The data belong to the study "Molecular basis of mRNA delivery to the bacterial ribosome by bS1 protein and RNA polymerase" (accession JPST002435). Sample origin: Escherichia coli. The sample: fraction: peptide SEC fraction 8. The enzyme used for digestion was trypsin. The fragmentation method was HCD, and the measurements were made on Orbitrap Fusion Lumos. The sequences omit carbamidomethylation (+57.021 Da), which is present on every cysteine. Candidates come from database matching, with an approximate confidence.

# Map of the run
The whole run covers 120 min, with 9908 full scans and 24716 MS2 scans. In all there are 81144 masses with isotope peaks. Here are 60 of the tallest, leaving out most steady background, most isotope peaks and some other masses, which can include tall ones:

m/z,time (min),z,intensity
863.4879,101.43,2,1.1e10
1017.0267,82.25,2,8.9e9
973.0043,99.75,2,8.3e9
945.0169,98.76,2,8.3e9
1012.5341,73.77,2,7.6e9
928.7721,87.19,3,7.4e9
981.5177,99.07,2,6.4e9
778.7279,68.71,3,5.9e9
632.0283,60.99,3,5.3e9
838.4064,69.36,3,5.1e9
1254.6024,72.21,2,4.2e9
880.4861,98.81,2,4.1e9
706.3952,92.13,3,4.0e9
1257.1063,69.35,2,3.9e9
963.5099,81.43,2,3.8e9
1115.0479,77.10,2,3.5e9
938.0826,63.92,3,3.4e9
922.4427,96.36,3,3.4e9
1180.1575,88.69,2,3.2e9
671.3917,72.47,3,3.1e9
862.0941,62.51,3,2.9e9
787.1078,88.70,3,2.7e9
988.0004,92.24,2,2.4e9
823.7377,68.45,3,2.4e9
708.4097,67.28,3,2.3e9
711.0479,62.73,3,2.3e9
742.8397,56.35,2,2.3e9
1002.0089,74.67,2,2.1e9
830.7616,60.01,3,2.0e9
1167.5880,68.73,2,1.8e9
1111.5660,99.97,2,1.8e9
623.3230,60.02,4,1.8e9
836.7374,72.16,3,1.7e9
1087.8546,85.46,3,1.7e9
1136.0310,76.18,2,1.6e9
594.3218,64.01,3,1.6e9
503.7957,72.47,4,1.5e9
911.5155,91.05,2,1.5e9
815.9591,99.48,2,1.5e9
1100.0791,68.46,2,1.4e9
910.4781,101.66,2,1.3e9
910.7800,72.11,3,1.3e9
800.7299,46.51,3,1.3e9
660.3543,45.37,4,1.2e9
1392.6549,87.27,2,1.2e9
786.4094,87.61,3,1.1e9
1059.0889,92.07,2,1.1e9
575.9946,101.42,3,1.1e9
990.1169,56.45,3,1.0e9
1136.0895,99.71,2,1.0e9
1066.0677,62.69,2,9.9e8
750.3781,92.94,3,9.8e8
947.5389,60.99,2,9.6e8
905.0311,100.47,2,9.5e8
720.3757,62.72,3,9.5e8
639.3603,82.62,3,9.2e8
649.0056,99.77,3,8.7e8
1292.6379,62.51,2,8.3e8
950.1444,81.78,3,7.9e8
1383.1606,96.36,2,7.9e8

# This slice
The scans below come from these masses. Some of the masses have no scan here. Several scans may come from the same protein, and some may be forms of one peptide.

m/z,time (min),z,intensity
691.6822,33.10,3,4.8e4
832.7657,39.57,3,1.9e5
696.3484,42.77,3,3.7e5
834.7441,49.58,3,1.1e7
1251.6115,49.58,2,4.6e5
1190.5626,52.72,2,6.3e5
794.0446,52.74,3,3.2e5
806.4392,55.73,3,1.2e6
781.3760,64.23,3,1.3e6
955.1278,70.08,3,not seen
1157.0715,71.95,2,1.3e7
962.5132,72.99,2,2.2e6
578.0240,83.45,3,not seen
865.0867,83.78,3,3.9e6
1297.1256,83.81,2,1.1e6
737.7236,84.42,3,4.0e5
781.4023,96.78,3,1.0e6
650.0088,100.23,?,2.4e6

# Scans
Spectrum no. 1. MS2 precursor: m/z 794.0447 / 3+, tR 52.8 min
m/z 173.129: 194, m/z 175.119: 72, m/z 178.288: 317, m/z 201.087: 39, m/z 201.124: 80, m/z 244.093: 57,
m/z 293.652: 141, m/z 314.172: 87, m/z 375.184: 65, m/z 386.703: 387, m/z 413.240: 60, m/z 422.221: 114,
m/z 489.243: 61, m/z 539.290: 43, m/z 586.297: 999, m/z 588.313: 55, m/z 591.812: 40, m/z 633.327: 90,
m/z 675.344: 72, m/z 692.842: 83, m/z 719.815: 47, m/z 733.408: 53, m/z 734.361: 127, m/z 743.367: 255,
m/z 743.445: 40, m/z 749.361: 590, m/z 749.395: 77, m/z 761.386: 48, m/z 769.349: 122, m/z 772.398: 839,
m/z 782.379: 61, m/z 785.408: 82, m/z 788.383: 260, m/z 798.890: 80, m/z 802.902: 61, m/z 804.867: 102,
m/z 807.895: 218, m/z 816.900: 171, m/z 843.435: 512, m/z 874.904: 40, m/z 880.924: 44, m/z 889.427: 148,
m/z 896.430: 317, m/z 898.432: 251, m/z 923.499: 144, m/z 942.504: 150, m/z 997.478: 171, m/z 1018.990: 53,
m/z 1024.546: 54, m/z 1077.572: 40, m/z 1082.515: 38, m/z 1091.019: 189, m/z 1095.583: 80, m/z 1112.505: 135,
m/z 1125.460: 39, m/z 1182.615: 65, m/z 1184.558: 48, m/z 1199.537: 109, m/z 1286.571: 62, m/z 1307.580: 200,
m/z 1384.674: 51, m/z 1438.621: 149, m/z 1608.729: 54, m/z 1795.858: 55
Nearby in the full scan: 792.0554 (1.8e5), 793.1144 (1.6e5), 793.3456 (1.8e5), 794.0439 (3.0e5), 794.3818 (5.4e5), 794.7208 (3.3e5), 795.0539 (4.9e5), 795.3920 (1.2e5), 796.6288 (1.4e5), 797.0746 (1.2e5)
Best candidate: AEIVGYGATSDGADMVAPSGEGAVR (0.99)
Fragment assignments:
772.398: y8
843.435: y9
386.703: y8++
1307.580: b14
942.504: y10
1438.621: b15
422.221: y9++
633.327: b6
314.172: b3
175.119: y1
675.344: y7
413.240: b4
244.093: int. DGA
588.313: y6
1608.729: b17
761.386: b8
201.087: b2

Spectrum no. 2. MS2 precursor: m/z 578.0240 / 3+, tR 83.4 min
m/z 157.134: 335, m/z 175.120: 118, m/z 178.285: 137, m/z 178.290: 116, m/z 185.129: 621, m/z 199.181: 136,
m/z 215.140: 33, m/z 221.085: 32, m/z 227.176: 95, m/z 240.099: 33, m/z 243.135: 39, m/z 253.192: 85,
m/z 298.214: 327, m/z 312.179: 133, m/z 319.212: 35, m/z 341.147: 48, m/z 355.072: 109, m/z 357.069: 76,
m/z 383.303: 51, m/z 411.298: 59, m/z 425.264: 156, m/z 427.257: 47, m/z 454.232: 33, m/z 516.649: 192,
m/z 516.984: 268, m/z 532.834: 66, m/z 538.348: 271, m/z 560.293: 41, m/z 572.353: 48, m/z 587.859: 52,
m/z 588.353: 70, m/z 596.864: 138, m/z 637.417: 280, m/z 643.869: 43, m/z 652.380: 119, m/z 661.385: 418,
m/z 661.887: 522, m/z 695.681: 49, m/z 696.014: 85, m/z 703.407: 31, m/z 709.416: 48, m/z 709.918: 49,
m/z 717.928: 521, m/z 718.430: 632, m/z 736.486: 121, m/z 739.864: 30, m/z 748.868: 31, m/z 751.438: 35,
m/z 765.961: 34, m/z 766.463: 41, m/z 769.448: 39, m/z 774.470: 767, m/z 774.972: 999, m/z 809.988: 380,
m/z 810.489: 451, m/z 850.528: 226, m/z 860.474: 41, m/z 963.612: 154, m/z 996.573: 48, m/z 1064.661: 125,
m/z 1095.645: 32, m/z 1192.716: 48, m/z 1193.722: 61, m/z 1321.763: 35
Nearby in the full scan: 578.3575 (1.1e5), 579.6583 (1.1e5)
Best candidate: IALLEQTLNVVLLHR (0.99)
Fragment assignments:
774.972: y13++ isotope
774.470: y13++
718.430: y12++ isotope
185.129: b2
661.887: y11++ isotope
717.928: y12++
810.489: y14++ isotope
661.385: y11++
809.988: y14++
157.134: a2
298.214: b3
637.417: y5
538.348: y4
516.984: y13+++ isotope
850.528: y7
516.649: y13+++
425.264: y3
963.612: y8
596.864: y10++
199.181: int. LL-CO
312.179: y2
1064.661: y9
736.486: y6
652.380: y11-H2O++
175.120: y1
227.176: int. LL
588.353: y10-NH3++
532.834: y9++
1193.722: y10 isotope
411.298: b4
587.859: y10-H2O++
383.303: a4
709.918: y12-NH3++ isotope
709.416: y12-NH3++
572.353: prec-NH3+++
996.573: b9
1192.716: y10
427.257: int. ALLE
766.463: y13-NH3++ isotope
243.135: int. LE
769.448: b7
1321.763: y11
751.438: b7-H2O
319.212: y5++
765.961: y13-NH3++
215.140: int. TL
1095.645: b10

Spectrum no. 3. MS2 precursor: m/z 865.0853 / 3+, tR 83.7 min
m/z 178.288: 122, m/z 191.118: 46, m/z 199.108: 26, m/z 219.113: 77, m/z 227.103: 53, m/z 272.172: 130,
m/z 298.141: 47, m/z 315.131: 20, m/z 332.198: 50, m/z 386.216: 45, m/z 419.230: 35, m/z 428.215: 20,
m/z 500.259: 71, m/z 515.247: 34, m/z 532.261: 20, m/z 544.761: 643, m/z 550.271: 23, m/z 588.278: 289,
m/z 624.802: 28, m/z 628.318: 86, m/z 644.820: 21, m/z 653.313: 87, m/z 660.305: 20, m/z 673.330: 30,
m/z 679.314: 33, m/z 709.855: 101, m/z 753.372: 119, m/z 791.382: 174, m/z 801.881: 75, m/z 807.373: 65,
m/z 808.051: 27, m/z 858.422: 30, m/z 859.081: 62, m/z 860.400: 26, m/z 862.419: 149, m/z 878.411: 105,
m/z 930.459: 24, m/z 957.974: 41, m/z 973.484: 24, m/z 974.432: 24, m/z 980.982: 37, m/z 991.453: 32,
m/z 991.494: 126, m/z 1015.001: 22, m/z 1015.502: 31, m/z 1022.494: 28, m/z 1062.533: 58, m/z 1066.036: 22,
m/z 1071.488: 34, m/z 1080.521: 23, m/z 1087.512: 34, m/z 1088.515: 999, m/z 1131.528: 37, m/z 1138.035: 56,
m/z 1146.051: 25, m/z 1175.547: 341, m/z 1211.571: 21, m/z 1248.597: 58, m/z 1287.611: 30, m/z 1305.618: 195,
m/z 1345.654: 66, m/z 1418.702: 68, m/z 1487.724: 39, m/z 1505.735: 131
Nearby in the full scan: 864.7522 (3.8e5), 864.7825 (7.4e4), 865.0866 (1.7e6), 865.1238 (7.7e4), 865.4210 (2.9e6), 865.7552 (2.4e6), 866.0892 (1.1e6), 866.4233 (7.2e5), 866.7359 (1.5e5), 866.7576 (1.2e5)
Best candidate: AFLSMEQAIADAGLSPEAYQNNPR (0.99)
Fragment assignments:
1088.515: y9
544.761: y9++
1175.547: y10
588.278: y10++
1305.618: b13
791.382: y6
862.419: y7
1505.735: b15
272.172: y2
991.494: b9
878.411: b8
628.318: y5
219.113: b2
801.881: y15++
500.259: y4
1418.702: b14
1345.654: y12
807.373: b7
859.081: prec-H2O+++
1248.597: b12
1062.533: b10
227.103: int. PE
332.198: b3
298.141: int. PEA
191.118: a2
386.216: y3
957.974: y18++
1487.724: b15-H2O
1131.528: y21++
419.230: b4
1071.488: y9-NH3
679.314: b6
991.453: y8
1287.611: b13-H2O
673.330: y12++
858.422: y16++
1022.494: y19++
199.108: int. PE-CO
860.400: b8-H2O
973.484: b9-H2O
974.432: y8-NH3
550.271: b5
644.820: y11++
315.131: int. ADAG
532.261: b5-H2O

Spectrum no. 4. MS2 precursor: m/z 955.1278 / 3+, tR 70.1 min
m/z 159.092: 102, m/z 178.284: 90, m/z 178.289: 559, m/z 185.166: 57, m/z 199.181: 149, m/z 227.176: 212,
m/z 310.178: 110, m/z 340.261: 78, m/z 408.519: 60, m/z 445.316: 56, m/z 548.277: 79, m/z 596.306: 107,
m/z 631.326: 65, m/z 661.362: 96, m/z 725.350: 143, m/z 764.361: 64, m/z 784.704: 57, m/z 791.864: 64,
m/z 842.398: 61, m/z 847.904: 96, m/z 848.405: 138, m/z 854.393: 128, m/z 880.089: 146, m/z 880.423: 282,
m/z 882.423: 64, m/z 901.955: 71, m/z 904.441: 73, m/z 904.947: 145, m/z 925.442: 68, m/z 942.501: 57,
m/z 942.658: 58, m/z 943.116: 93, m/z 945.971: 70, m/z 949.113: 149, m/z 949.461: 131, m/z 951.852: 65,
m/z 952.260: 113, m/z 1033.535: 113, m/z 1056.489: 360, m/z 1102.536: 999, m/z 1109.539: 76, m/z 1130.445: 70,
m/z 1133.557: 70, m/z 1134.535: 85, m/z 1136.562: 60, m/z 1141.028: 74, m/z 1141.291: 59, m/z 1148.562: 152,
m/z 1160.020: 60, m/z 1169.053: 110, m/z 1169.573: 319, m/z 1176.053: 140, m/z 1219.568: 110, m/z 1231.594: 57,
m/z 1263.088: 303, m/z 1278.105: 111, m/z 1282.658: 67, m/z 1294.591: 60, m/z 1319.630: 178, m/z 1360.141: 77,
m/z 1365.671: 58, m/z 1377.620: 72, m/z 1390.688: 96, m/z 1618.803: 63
Best candidate: KMPMVVEGSGEYSWLLTTEEGTQYK (0.90)
Fragment assignments:
1056.489: y9
1169.573: y10
904.947: b16++ isotope
725.350: y6
848.405: b15++ isotope
854.393: y7
310.178: y2
596.306: y5
159.092: imm. W
847.904: b15++
1134.535: b20++
904.441: b16++
1377.620: b13-H2O
945.971: b17-H2O++
1282.658: y11
Probable co-eluting peptide: ILLSSM(ox)PGCAVTEVEIDGVLHEYSTK, charge 3, m/z 955.48; its peaks: b2 227.176, b3 340.261, b6 661.362, y6 764.361, y9 1033.535, y10 1148.562, y12 1390.688, y14 1618.803

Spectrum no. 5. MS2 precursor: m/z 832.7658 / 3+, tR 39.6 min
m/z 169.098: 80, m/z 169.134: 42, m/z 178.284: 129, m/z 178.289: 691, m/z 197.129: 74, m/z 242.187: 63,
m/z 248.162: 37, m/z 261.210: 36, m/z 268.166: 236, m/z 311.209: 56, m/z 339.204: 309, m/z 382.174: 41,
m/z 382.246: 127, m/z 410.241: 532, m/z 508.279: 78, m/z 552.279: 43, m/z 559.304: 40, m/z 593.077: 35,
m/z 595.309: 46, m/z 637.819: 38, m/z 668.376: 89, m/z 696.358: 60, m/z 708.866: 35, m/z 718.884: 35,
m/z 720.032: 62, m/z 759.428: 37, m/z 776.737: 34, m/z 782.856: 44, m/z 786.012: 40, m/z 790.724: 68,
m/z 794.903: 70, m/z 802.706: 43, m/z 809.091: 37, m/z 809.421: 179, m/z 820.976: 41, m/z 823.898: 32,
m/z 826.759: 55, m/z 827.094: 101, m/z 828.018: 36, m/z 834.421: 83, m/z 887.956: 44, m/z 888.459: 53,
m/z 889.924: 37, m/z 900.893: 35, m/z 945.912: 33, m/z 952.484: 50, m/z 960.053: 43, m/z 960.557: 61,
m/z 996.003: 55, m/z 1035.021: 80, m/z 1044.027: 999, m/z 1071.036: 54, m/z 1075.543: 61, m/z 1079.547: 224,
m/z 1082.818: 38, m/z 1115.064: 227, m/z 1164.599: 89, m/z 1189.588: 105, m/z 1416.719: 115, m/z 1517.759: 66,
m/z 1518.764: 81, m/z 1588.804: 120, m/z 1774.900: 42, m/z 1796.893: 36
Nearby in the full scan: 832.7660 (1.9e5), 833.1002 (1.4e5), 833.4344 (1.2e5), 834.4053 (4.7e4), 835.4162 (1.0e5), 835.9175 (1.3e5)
Best candidate: none found

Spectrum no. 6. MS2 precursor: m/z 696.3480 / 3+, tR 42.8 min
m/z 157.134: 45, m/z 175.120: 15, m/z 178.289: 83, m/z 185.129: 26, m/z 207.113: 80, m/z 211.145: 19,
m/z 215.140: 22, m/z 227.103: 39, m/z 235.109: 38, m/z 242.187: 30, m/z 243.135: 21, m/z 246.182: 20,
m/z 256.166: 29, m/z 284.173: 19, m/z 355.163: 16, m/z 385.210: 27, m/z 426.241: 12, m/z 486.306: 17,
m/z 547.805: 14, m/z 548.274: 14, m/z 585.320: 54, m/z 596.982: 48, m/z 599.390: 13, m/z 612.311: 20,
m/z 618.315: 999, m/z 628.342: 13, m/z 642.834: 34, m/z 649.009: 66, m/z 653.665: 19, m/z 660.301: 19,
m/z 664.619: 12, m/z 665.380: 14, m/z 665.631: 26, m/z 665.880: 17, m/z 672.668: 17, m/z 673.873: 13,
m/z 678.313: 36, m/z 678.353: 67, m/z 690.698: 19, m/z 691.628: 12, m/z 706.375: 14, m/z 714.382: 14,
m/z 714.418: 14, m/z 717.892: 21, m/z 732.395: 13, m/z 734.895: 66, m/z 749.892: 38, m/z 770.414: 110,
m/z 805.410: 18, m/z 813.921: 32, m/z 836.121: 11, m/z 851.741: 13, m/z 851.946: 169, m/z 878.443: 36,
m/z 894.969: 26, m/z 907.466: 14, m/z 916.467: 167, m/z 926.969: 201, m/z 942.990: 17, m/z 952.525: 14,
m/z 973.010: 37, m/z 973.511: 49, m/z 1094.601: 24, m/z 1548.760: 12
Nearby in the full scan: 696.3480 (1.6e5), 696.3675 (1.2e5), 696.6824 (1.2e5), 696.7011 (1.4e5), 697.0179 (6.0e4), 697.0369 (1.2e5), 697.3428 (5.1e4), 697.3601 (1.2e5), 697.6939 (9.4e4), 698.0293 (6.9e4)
Best candidate: AYPEQSM(ox)AVAATHDLPTLR (0.99)
Fragment assignments:
618.315: y17+++
926.969: y17++
207.113: a2
235.109: b2
749.892: y14++
678.313: b13-H2O++
878.443: y16++
813.921: y15++
894.969: y17-CH4SO++
1094.601: y10
717.892: y14-CH4SO++
805.410: y15-NH3++
672.668: y18+++
486.306: y4
175.120: y1
706.375: y13++
714.418: y6
547.805: y10++
952.525: y8
599.390: y5
426.241: y7++

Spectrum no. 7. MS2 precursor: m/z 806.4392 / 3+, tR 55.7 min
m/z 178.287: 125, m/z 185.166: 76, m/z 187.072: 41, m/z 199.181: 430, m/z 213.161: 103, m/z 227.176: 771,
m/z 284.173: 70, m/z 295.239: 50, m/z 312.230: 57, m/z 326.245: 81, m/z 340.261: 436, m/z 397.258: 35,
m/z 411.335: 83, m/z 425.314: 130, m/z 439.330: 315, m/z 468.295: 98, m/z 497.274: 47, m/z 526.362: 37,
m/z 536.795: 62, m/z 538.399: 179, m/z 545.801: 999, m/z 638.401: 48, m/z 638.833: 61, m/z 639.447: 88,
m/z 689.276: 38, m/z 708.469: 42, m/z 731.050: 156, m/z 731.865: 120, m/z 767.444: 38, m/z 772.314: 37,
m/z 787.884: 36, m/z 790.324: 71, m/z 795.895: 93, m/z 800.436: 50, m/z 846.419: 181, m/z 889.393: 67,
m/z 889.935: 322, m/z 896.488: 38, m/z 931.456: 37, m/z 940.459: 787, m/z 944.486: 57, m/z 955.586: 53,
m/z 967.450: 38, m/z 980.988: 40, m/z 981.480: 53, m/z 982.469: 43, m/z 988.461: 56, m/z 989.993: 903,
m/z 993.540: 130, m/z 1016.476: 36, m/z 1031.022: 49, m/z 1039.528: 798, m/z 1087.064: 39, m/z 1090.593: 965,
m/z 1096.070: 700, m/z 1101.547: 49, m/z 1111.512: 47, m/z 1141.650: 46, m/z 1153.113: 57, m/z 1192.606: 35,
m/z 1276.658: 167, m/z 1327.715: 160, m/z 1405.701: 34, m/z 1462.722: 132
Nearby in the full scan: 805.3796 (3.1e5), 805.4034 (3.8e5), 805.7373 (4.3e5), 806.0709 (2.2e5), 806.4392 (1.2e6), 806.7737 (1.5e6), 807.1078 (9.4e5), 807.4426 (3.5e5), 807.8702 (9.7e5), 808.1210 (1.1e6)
Best candidate: LLIVVTSTQGEGEPPEEAVALHK (0.99)
Fragment assignments:
545.801: y10++
1090.593: y10
989.993: y19++
1039.528: y20++
940.459: y18++
227.176: b2
1096.070: y21++
340.261: b3
199.181: a2
889.935: y17++
439.330: b4
846.419: y16++
538.399: b5
1276.658: y12
1327.715: b13
731.050: y21+++
1462.722: y14
425.314: int. LIVV
993.540: y9
731.865: y14++
213.161: int. IV
468.295: y4
795.895: y15++
639.447: b6
411.335: a4
326.245: int. LIV
185.166: int. IV-CO
284.173: y2
536.795: y10-H2O++
638.833: y12++
312.230: int. IVV
955.586: b9
981.480: y19-NH3++
800.436: prec-H2O+++
1031.022: y20-NH3++
638.401: y6
497.274: y9++
1141.650: b11
708.469: b7-H2O
187.072: int. GE
980.988: y19-H2O++
1087.064: y21-H2O++
896.488: y8
767.444: y7
931.456: y18-H2O++
397.258: y3
1405.701: y13

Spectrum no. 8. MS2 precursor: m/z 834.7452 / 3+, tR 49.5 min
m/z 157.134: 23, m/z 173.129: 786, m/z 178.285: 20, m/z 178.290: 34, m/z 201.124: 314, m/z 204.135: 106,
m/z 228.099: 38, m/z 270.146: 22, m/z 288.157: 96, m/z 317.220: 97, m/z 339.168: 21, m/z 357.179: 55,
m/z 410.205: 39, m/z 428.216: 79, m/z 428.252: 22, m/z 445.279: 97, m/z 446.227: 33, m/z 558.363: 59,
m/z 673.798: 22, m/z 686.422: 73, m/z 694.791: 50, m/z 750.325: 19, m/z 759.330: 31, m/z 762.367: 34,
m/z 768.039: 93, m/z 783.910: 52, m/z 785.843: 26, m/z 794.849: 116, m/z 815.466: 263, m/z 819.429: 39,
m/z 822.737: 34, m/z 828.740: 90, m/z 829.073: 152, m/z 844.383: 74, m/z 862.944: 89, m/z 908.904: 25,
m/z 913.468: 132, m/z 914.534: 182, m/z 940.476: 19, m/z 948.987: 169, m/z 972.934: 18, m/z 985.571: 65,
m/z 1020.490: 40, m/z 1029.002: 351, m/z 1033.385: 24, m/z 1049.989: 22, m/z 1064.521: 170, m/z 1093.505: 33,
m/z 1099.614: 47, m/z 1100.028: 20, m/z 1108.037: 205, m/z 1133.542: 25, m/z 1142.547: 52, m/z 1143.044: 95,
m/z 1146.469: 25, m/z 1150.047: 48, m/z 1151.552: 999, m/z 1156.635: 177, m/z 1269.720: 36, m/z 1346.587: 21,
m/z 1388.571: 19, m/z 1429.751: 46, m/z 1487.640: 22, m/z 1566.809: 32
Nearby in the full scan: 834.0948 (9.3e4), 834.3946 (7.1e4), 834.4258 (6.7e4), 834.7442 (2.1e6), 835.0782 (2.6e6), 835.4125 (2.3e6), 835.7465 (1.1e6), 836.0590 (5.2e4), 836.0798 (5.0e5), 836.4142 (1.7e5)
Best candidate: SISSACATSAHCIGNAVEQIQLGK (0.99)
Fragment assignments:
1151.552: y22++
173.129: a2
1029.002: y19++
201.124: b2
815.466: y7
1108.037: y21++
914.534: y8
1156.635: y11
1064.521: y20++
948.987: y18++
829.073: prec-NH3+++
913.468: y17++
794.849: b16++
204.135: y2
317.220: y3
445.279: y4
288.157: b3
1143.044: y22-NH3++
768.039: y22+++
828.740: prec-H2O+++
862.944: y16++
428.216: b5-H2O
844.383: b17++
686.422: y6
985.571: y9
558.363: y5
357.179: b4-H2O
783.910: y14++
1142.547: y22-H2O++
1150.047: b22++
1099.614: y10
1429.751: y13
1020.490: y19-NH3++
819.429: y15++
1269.720: y12
1093.505: b21++
446.227: b5
1566.809: y14
759.330: b15++
785.843: b16-H2O++
908.904: b18++
270.146: b3-H2O
673.798: b13++
428.252: y4-NH3
1346.587: b13
940.476: y18-NH3++
750.325: b15-H2O++
972.934: b19++

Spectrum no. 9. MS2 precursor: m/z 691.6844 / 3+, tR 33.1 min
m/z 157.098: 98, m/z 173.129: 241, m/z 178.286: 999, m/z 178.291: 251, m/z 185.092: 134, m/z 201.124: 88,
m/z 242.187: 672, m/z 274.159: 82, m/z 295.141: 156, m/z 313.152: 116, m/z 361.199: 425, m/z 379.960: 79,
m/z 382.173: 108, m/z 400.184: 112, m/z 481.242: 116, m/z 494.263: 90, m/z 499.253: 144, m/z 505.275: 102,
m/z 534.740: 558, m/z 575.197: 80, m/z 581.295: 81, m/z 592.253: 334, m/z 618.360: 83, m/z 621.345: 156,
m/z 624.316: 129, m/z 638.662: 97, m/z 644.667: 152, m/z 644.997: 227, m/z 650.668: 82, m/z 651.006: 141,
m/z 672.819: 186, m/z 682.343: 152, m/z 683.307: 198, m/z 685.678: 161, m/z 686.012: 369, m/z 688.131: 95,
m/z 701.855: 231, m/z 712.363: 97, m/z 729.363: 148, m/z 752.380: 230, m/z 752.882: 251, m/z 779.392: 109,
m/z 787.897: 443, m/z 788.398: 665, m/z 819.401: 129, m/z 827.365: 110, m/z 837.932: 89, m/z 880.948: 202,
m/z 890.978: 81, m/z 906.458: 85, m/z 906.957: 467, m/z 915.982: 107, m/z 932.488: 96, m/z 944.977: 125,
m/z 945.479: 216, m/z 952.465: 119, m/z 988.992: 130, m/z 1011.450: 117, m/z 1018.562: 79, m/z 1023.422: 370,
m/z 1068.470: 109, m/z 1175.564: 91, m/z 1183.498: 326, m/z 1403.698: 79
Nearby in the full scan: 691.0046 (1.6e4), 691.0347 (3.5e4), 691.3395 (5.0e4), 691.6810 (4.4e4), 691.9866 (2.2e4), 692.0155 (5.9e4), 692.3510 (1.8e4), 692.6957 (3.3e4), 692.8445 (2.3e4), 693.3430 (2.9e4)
Best candidate: PSQSVATGAVNEIHTSPYSK (0.99)
Fragment assignments:
788.398: y15++ isotope
787.897: y15++
686.012: prec-NH3+++
752.882: y14++ isotope
701.855: y13++
752.380: y14++
945.479: y18++ isotope
880.948: y17++
685.678: prec-H2O+++
295.141: b3-H2O
682.343: y6
499.253: b5
185.092: b2
819.401: y7
944.977: y18++
313.152: b3
481.242: b5-H2O
400.184: b4
382.173: b4-H2O
157.098: a2
932.488: y8
1175.564: y10
494.263: y4
581.295: y5

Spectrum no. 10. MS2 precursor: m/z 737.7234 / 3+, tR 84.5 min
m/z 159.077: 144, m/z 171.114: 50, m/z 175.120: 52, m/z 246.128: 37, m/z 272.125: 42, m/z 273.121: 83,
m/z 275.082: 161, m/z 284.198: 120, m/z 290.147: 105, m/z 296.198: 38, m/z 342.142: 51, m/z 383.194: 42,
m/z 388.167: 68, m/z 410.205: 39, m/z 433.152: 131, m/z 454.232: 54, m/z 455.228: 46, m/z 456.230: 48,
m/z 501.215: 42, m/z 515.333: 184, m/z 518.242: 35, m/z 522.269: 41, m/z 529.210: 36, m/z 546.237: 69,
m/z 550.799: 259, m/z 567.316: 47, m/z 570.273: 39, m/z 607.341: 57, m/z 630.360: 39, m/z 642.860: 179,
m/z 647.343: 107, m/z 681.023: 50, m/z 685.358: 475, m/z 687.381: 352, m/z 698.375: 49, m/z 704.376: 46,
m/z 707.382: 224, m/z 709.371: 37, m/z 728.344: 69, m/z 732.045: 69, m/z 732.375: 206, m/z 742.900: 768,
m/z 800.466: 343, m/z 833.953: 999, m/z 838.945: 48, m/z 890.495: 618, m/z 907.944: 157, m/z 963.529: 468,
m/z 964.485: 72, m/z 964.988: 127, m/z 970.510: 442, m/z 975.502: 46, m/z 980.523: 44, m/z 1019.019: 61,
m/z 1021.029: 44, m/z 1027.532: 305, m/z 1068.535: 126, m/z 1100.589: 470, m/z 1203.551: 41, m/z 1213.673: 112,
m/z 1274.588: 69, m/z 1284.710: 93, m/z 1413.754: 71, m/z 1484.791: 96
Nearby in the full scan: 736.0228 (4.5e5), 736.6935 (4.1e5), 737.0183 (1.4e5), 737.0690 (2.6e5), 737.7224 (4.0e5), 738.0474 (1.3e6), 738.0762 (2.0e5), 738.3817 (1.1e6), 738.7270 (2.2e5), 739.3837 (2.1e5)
Best candidate: GILLGEQLLADGTTMDWHLK (0.90)
Fragment assignments:
907.944: y16++
964.988: y17++ isotope
284.198: b3
964.485: y17++
1274.588: y11
732.045: prec-NH3+++
681.023: y18+++
171.114: b2
1021.029: y18++
1203.551: y10

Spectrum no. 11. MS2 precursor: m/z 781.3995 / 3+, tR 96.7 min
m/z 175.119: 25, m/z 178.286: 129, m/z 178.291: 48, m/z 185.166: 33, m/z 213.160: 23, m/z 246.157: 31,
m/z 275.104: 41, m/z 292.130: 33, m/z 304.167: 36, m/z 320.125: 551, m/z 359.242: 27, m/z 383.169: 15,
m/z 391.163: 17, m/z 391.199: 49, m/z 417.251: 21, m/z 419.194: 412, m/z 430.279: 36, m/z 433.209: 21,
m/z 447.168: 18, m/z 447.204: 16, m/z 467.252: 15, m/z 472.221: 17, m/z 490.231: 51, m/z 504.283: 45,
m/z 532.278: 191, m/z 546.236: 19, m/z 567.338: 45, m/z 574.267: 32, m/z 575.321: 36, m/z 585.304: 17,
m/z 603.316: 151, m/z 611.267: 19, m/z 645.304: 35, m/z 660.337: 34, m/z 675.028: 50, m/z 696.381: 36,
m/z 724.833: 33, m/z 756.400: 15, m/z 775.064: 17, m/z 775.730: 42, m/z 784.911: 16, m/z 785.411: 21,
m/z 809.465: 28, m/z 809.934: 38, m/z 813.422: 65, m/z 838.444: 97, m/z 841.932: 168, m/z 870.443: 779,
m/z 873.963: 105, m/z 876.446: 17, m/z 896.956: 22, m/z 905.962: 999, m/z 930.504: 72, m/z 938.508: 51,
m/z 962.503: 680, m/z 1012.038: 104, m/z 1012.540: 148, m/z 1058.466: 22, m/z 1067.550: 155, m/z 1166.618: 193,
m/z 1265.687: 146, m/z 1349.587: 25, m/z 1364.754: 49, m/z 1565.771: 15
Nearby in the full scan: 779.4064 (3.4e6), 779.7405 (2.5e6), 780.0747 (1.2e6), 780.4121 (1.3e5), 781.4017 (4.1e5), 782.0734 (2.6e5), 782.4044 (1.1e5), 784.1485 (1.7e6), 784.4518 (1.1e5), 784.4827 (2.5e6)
Best candidate: DGFVIAGGGGM(ox)VVVEELEHALAR (0.99)
Fragment assignments:
905.962: y18++
870.443: y17++
962.503: y19++
320.125: b3
419.194: b4
1166.618: y10
532.278: b5
841.932: y16++
1067.550: y9
603.316: b6
1012.540: y20++ isotope
1265.687: y11
873.963: y18-CH4SO++
1012.038: y20++
838.444: y17-CH4SO++
930.504: y19-CH4SO++
813.422: y15++
938.508: y8
675.028: y20+++
1364.754: y12
391.199: a4
504.283: a5
567.338: y5
775.730: prec-NH3+++
809.934: y16-CH4SO++
430.279: y4
575.321: a6
304.167: int. GFV
696.381: y6
660.337: b7
292.130: a3
185.166: int. VI-CO
246.157: y2
809.465: y7
359.242: y3
175.119: y1
213.160: int. VI
896.956: y18-H2O++
417.251: int. GFVI
785.411: y14++ isotope
585.304: b6-H2O
784.911: y14++
756.400: y13++

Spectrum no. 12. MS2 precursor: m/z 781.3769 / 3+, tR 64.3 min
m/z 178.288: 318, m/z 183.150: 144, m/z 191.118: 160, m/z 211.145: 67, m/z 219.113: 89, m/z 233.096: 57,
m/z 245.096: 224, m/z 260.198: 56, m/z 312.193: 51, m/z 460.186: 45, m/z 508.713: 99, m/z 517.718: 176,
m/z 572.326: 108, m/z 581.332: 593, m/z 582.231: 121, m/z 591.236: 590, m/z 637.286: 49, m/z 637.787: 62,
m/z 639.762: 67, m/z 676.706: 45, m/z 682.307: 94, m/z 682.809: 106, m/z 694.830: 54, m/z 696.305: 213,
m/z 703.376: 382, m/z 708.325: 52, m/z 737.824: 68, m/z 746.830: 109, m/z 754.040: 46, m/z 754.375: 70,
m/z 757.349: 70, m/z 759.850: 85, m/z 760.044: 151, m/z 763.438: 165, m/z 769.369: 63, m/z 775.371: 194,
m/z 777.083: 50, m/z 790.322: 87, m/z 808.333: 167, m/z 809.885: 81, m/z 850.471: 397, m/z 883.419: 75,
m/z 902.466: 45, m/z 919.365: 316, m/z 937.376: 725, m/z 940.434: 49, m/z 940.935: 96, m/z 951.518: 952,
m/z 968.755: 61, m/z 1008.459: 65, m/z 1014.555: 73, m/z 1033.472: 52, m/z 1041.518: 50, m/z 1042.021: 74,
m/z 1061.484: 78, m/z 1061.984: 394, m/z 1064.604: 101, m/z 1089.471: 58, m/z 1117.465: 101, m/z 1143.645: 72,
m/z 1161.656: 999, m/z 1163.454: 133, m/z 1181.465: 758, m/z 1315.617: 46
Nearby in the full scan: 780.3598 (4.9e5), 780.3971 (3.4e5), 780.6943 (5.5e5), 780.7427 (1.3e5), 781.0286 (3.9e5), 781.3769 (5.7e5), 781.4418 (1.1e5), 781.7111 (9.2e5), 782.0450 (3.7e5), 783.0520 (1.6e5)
Best candidate: EMFREDEPM(ox)PLTSGEFAVLK (0.99)
Fragment assignments:
1161.656: y11
951.518: y9
1181.465: b9
937.376: b7
581.332: y11++
591.236: b9++
850.471: y8
703.376: y13++
919.365: b7-H2O
245.096: int. PM(ox)
696.305: b11++
775.371: prec-H2O+++
517.718: b8++
808.333: b6
763.438: y7
191.118: int. FA-CO
760.044: prec-CH4SO+++
183.150: int. PL-CO
1163.454: b9-H2O
582.231: b9-H2O++
746.830: b12++
572.326: y11-H2O++
1064.604: y10
1117.465: b9-CH4SO
508.713: b8-H2O++
219.113: int. FA
790.322: b6-H2O
1042.021: y18++ isotope
1143.645: y11-H2O
737.824: b12-H2O++
211.145: int. PL
639.762: b10++
233.096: a2
260.198: y2
312.193: int. PLT
1041.518: y18++
460.186: b7-H2O++

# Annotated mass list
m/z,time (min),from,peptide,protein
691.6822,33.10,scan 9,PSQSVATGAVNEIHTSPYSK,cysJ
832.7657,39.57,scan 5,unknown,-
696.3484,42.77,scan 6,AYPEQSM(ox)AVAATHDLPTLR,malQ
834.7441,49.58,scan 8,SISSACATSAHCIGNAVEQIQLGK,fabB
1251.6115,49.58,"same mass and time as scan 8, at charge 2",SISSACATSAHCIGNAVEQIQLGK,fabB
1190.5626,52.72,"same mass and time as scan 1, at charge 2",AEIVGYGATSDGADMVAPSGEGAVR,fabB
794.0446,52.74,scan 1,AEIVGYGATSDGADMVAPSGEGAVR,fabB
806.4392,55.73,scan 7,LLIVVTSTQGEGEPPEEAVALHK,cysJ
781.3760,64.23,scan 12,EMFREDEPM(ox)PLTSGEFAVLK,ompR
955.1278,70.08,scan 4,KMPMVVEGSGEYSWLLTTEEGTQYK,malQ
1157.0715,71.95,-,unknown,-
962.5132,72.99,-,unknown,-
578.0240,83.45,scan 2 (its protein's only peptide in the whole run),IALLEQTLNVVLLHR,dmlR (rests on one peptide)
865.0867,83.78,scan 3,AFLSMEQAIADAGLSPEAYQNNPR,fabB
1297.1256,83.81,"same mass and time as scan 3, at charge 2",AFLSMEQAIADAGLSPEAYQNNPR,fabB
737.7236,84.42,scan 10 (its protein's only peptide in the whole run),GILLGEQLLADGTTMDWHLK,ydiU (or a close relative) (rests on one peptide)
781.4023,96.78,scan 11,DGFVIAGGGGM(ox)VVVEELEHALAR,fabB
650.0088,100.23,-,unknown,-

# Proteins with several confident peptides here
- Scans 1, 3, 8 and 11: 4 peptides of 3-oxoacyl-[acyl-carrier-protein] synthase 1 (fabB, P0A953). These scans cover residues 75-98, 158-181, 227-249 and 255-279 of its 406 residues.
- Scans 4 and 6: 2 peptides of 4-alpha-glucanotransferase (malQ, P15977). These scans cover residues 65-89 and 535-553 of its 694 residues.
- Scans 7 and 9: 2 peptides of Sulfite reductase [NADPH] flavoprotein alpha-component (cysJ, P38038). These scans cover residues 111-133 and 214-233 of its 599 residues.